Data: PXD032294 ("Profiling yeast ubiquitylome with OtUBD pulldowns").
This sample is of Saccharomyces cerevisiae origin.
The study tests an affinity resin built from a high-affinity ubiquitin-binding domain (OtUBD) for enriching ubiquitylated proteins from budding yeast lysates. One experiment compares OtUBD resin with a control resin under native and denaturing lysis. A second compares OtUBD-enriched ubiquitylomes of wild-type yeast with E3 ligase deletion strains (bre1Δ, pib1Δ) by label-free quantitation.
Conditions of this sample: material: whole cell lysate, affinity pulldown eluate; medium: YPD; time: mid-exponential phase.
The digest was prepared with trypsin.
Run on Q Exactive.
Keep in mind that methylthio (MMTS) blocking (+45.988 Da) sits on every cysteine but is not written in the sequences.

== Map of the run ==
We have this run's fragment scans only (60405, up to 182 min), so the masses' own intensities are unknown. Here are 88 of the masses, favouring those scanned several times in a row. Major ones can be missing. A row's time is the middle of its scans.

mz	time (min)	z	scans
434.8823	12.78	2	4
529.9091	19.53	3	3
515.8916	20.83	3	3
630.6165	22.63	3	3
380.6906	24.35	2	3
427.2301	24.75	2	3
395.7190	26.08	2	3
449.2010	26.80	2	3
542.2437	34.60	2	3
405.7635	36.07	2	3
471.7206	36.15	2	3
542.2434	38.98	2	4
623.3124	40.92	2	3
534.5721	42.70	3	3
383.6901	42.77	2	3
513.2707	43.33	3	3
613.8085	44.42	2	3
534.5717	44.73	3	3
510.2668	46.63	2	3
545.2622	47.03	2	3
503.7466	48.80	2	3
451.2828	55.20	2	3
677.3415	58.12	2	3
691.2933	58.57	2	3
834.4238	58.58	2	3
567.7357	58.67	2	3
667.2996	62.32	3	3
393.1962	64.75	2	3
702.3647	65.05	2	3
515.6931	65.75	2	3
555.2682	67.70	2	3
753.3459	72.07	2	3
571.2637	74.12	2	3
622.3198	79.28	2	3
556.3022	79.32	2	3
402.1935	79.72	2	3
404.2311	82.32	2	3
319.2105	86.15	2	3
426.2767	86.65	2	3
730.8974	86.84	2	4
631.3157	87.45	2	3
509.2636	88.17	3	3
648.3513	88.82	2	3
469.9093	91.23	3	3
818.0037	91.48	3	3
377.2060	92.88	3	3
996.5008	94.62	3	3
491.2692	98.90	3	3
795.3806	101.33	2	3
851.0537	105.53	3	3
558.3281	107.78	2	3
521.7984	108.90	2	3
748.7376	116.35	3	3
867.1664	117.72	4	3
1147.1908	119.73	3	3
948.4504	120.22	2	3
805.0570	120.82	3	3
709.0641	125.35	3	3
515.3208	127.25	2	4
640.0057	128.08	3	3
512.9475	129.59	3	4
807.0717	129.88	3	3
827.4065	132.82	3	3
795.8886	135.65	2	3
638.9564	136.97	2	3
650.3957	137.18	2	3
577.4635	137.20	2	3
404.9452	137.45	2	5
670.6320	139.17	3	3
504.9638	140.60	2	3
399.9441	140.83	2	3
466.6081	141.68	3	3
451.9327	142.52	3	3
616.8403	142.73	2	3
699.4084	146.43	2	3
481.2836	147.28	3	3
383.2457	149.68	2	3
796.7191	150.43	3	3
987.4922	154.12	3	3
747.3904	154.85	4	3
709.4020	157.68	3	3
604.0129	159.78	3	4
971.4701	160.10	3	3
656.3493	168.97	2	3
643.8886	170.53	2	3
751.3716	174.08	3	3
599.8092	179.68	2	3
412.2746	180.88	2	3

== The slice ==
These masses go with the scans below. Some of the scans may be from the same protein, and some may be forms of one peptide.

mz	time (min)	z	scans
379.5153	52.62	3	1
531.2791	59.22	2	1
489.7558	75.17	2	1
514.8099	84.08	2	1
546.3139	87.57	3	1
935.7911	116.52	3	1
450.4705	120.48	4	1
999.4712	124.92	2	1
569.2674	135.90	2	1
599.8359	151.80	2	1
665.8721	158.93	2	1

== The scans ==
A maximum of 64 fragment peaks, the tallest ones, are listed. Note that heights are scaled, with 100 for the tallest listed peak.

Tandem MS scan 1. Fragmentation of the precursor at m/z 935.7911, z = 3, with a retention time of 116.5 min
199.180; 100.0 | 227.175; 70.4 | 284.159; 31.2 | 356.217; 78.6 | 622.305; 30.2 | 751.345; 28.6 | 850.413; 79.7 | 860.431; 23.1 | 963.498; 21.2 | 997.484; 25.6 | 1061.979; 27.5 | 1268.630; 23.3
Hits: {"LLEVNNDGDSTEHITGLHWASINNR": "good"}
From: Palmitoyltransferase AKR1 (AKR1, P39010)
Assigned peaks:
860.431,y7
997.484,y8
1268.630,y11
1061.979,y19^2
227.175,b2
356.217,b3
199.180,a2

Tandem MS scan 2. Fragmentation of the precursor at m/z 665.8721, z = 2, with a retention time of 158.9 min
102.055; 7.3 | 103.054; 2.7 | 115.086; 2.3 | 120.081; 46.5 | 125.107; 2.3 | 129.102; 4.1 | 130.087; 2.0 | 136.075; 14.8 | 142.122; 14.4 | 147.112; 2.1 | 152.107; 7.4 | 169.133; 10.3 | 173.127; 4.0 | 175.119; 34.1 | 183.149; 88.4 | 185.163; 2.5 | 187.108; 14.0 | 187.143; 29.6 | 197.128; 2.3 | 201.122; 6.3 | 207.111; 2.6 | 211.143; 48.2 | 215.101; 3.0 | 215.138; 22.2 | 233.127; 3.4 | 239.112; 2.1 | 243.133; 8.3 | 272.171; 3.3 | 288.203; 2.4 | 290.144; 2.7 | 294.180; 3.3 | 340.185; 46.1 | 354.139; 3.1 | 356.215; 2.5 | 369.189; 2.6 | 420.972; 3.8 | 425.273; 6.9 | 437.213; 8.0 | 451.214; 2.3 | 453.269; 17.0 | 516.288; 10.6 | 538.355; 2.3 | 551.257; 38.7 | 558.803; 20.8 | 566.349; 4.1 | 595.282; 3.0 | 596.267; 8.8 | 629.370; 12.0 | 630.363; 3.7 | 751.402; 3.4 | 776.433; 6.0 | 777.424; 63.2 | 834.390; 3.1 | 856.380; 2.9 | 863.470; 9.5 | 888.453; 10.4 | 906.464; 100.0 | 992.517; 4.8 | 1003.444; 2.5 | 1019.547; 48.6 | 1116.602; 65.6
Hits: {"LTPLELLNFDR": "firm"}
From: ARF guanine-nucleotide exchange factor 2 (GEA2, P39993)
Assigned peaks:
175.119,y1
290.144,y2
437.213,y3
551.257,y4
777.424,y6
906.464,y7
1019.547,y8
1116.602,y9
558.803,y9^2
215.138,b2
425.273,b4
888.453,y7-18
197.128,b2-18
294.180,b3-18
187.143,a2
183.149,int PL-28
211.143,int PL
243.133,int LE
340.185,int PLE
356.215,int LEL
453.269,int PLEL
566.349,int PLELL
102.055,Imm-E
120.081,Imm-F

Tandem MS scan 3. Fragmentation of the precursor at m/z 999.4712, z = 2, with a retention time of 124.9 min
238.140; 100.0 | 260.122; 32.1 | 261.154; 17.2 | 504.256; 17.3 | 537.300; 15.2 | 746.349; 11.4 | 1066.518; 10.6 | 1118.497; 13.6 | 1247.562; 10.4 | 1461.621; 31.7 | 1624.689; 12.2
Hits: {"(-17.03)-QAAIHQNWADEVDYLNK": "firm"}
From: S-adenosylmethionine decarboxylase proenzyme (SPE2, P21182)
Assigned peaks:
261.154,y2
537.300,y4
1066.518,y9
504.256,b5
746.349,b7
1118.497,b10
1247.562,b11
1461.621,b13
1624.689,b14

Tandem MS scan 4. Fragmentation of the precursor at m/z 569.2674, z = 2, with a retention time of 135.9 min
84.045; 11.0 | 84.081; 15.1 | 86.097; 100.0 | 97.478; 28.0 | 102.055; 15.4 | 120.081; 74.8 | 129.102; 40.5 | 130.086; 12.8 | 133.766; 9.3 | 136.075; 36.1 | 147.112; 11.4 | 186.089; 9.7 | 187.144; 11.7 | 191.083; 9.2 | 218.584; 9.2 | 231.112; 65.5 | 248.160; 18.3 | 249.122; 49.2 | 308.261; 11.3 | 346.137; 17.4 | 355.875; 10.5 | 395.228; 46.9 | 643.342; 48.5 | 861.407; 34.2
Hits: {"EFSMTFFTK": "firm"}
From: S-adenosylmethionine decarboxylase proenzyme (SPE2, P21182)
Assigned peaks:
147.112,y1
248.160,y2
395.228,y3
643.342,y5
861.407,y7
129.102,y1-18
130.086,y1-17
346.137,b3-18
102.055,a1
249.122,a2
84.045,Imm-E-18
84.081,Imm-K-17
120.081,Imm-F

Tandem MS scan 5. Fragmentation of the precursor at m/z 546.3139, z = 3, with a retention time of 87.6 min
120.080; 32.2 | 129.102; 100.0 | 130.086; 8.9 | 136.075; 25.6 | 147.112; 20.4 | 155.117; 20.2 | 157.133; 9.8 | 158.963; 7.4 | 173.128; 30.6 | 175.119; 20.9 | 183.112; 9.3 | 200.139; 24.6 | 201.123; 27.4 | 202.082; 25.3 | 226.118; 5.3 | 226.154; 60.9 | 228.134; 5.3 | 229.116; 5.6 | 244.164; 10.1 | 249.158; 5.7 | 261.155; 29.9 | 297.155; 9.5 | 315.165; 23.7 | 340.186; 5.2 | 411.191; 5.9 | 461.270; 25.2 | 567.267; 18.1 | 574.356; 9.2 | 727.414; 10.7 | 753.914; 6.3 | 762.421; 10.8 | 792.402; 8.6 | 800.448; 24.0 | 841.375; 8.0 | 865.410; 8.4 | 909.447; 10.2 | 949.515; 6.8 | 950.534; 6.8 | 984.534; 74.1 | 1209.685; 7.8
Hits: {"LSNLPKPSPEISINK": "firm"}
From: ARF guanine-nucleotide exchange factor 2 (GEA2, P39993)
Assigned peaks:
147.112,y1
261.155,y2
461.270,y4
574.356,y5
800.448,y7
984.534,y9
1209.685,y11
762.421,y14^2
201.123,b2
315.165,b3
129.102,y1-18
130.086,y1-17
753.914,y14-17^2
183.112,b2-18
297.155,b3-18
173.128,a2
200.139,int NL-28
202.082,int SN
226.154,int PK
228.134,int NL
340.186,int PEI

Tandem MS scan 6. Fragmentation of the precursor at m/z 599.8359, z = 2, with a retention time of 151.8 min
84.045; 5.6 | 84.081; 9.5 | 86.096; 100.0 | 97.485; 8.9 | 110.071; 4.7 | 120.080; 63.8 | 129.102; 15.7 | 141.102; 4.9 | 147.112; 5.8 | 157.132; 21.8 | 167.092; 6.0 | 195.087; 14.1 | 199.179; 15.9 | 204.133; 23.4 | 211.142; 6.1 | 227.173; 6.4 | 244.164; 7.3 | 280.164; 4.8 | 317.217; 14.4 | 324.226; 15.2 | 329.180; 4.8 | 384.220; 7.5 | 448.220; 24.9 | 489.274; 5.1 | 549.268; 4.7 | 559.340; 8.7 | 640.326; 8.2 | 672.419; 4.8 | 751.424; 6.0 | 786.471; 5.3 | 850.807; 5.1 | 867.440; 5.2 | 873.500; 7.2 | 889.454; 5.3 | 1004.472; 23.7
Hits: {"(-17.03)-QTISNLLEIGK": "firm"}
From: Palmitoyltransferase AKR1 (AKR1, P39010)
Assigned peaks:
147.112,y1
204.133,y2
317.217,y3
559.340,y5
672.419,y6
786.471,y7
873.500,y8
640.326,b6
129.102,y1-18
84.045,a1
84.081,Imm-K-17
86.096,Imm-L/I

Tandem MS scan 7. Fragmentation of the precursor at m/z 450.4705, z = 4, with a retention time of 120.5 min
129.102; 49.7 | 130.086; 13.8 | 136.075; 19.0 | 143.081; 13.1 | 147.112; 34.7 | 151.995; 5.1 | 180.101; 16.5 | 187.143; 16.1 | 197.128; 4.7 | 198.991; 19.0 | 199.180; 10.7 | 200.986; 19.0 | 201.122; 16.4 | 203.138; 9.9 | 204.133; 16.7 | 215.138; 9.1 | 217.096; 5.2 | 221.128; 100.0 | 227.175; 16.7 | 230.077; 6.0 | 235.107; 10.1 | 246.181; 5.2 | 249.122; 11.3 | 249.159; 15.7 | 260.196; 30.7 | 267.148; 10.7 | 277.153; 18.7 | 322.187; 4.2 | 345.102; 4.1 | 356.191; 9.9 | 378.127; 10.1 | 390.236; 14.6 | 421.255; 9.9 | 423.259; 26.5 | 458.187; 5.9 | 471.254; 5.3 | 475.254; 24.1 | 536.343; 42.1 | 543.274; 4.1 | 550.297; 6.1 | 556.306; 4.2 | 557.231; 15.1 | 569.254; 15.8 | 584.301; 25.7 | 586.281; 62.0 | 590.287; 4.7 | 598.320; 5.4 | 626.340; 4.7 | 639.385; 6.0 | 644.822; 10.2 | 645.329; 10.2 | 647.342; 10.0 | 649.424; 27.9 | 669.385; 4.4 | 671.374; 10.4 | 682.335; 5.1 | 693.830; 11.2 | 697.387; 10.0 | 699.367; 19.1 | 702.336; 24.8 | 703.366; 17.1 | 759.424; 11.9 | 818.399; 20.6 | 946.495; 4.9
Hits: {"TFFDDLNKDLDRDGK": "firm"}
From: ATP-dependent RNA helicase DBP6 (DBP6, P53734)
Assigned peaks:
147.112,y1
204.133,y2
475.254,y4
590.287,y5
703.366,y6
818.399,y7
946.495,y8
644.822,y11^2
702.336,y12^2
249.122,b2
129.102,y1-18
130.086,y1-17
693.830,y12-17^2
221.128,a2
378.127,int FDD
458.187,int DDLN
471.254,int DLNK
645.329,y11^2 M+1

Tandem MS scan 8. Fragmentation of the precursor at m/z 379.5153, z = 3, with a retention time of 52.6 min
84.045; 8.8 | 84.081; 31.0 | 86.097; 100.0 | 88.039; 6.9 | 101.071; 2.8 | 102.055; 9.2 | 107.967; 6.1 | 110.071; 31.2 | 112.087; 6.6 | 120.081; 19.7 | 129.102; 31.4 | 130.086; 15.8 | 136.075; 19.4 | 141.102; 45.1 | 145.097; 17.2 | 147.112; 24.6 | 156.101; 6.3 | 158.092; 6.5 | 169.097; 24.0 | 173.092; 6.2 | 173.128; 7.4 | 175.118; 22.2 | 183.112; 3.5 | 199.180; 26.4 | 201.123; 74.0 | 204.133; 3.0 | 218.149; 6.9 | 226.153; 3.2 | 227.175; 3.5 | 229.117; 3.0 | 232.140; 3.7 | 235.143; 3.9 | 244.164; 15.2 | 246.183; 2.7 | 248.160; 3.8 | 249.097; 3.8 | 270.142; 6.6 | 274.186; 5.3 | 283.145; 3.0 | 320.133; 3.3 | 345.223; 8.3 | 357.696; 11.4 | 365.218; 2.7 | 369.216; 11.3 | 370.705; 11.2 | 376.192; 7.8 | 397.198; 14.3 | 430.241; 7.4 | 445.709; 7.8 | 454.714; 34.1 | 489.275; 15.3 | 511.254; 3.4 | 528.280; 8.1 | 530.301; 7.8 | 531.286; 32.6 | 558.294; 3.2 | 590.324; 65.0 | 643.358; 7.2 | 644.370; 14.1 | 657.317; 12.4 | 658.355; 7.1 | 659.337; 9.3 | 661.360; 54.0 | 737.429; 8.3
Hits: {"DIDREEFGR": "firm"}
From: ARF guanine-nucleotide exchange factor 2 (GEA2, P39993)
Assigned peaks:
175.118,y1
232.140,y2
397.198,y6^2
454.714,y7^2
511.254,y8^2
229.117,b2
158.092,y1-17
445.709,y7-18^2
88.039,a1
201.123,a2
84.045,Imm-E-18
86.097,Imm-L/I
102.055,Imm-E
112.087,Imm-R-17
120.081,Imm-F

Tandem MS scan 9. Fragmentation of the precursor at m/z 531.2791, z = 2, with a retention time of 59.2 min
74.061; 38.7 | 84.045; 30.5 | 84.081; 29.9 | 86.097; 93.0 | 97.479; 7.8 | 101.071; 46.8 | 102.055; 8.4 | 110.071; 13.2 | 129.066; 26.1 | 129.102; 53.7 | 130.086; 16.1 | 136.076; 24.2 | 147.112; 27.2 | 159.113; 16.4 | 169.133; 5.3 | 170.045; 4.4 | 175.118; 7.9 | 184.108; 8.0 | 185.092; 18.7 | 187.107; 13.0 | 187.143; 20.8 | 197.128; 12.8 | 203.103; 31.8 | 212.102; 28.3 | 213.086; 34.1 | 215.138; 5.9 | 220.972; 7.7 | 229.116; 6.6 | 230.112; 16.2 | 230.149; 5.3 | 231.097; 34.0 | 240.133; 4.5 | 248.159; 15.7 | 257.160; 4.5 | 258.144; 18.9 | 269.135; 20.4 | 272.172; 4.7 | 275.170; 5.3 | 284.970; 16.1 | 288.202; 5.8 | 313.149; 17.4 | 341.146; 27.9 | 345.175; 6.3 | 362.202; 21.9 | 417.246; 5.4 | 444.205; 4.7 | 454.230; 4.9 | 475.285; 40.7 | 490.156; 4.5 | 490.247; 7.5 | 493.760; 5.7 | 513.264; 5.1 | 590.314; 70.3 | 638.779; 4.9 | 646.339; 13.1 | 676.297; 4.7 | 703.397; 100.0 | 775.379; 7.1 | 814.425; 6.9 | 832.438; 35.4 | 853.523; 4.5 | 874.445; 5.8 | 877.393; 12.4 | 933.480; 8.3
Hits: {"GATEIDLNTK": "firm"}
From: Probable ATP-dependent permease (ADP1, P25371)
Assigned peaks:
147.112,y1
248.159,y2
362.202,y3
475.285,y4
590.314,y5
703.397,y6
832.438,y7
933.480,y8
129.066,b2
230.112,b3
129.102,y1-18
130.086,y1-17
230.149,y2-18
345.175,y3-17
814.425,y7-18
493.760,y9-18^2
212.102,b3-18
341.146,b4-18
454.230,b5-18
101.071,a2
203.103,int TE-28
213.086,int TE-18
229.116,int ID
231.097,int TE
444.205,int DLNT
74.061,Imm-T
84.045,Imm-E-18
84.081,Imm-K-17
86.097,Imm-L/I
102.055,Imm-E

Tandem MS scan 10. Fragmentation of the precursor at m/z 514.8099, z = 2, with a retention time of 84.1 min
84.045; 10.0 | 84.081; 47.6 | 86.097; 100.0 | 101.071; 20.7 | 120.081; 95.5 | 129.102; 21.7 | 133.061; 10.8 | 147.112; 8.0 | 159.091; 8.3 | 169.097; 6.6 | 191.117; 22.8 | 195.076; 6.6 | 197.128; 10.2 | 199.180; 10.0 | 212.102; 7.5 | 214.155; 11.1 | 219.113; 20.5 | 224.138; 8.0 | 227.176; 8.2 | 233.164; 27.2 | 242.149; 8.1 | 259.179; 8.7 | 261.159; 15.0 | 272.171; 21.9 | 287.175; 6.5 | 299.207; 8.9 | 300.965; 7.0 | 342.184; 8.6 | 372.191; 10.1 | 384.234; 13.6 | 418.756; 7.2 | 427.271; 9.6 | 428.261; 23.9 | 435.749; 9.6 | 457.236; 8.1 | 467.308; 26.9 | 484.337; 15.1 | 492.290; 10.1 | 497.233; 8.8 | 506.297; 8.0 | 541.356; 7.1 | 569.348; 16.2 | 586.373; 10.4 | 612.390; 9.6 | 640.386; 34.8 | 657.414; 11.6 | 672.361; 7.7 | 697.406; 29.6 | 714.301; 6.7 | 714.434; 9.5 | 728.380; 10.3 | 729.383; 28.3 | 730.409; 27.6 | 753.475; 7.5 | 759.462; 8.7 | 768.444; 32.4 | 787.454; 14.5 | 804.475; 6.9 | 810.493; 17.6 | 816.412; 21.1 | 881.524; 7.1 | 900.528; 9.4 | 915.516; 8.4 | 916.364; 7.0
Hits: {"KGIPMLIEK": "good"}
From: ARF guanine-nucleotide exchange factor 2 (GEA2, P39993)
Assigned peaks:
147.112,y1
730.409,y6
900.528,y8
299.207,b3
640.386,b6
753.475,b7
129.102,y1-18
169.097,b2-17
612.390,a6
506.297,precursor-17^2
342.184,int IPM
84.045,Imm-E-18
84.081,Imm-K-17
86.097,Imm-L/I

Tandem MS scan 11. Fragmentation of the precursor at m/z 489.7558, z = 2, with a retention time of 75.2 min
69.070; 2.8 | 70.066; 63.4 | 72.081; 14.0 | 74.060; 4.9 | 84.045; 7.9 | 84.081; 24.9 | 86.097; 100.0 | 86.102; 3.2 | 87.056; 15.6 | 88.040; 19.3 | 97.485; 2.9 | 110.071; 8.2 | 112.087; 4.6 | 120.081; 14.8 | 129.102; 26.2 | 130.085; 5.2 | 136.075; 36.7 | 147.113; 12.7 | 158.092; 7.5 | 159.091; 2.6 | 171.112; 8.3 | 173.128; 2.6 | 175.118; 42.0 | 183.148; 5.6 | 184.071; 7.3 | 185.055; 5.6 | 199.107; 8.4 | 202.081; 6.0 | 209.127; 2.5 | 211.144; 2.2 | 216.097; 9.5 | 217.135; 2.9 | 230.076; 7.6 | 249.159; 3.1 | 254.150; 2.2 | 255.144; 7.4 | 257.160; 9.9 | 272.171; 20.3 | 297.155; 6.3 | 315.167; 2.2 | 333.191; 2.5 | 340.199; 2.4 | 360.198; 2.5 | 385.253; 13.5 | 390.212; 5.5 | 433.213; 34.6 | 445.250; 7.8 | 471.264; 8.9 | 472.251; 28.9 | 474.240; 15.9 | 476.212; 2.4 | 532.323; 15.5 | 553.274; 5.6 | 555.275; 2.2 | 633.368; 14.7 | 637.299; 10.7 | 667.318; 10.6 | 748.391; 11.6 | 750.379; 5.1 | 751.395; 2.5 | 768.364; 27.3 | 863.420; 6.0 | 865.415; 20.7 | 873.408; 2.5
Hits: {"IPTNYGWK": "firm"}
From: Palmitoyltransferase AKR1 (AKR1, P39010)
Assigned peaks:
147.113,y1
333.191,y2
390.212,y3
553.274,y4
667.318,y5
768.364,y6
865.415,y7
433.213,y7^2
211.144,b2
129.102,y1-18
130.085,y1-17
183.148,a2
171.112,int PT-28
199.107,int PT
216.097,int TN
476.212,int PTNY
70.066,Imm-P
74.060,Imm-T
84.081,Imm-K-17
86.097,Imm-L/I
87.056,Imm-N
136.075,Imm-Y
159.091,Imm-W
Probably co-isolated: NDDTFLPR (2+), giving y1 175.118, b2 230.076, y2 272.171, y3 385.253, y4 532.323, y5 633.368, y6 748.391, y7 863.420

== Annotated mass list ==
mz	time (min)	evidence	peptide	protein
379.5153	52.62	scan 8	DIDREEFGR	GEA2
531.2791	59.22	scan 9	GATEIDLNTK	ADP1
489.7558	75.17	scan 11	IPTNYGWK	AKR1
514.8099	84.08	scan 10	KGIPMLIEK	GEA2
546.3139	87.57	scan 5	LSNLPKPSPEISINK	GEA2
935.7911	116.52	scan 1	LLEVNNDGDSTEHITGLHWASINNR	AKR1
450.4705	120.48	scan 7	TFFDDLNKDLDRDGK	DBP6
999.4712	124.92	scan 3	(-17.03)-QAAIHQNWADEVDYLNK	SPE2
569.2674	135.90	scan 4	EFSMTFFTK	SPE2
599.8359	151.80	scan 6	(-17.03)-QTISNLLEIGK	AKR1
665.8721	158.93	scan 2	LTPLELLNFDR	GEA2

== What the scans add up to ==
- Scans 1, 6 and 11: 3 peptides of Palmitoyltransferase AKR1 (AKR1, P39010). These scans cover residues 97-121, 455-465 and 701-708 of its 764 residues.
- Scans 2, 5, 8 and 10: 4 peptides of ARF guanine-nucleotide exchange factor 2 (GEA2, P39993). These scans cover residues 538-546, 576-584, 797-807 and 973-987 of its 1459 residues.
- Scans 3 and 4: 2 peptides of S-adenosylmethionine decarboxylase proenzyme (SPE2, P21182). These scans cover residues 152-168 and 344-352 of its 396 residues.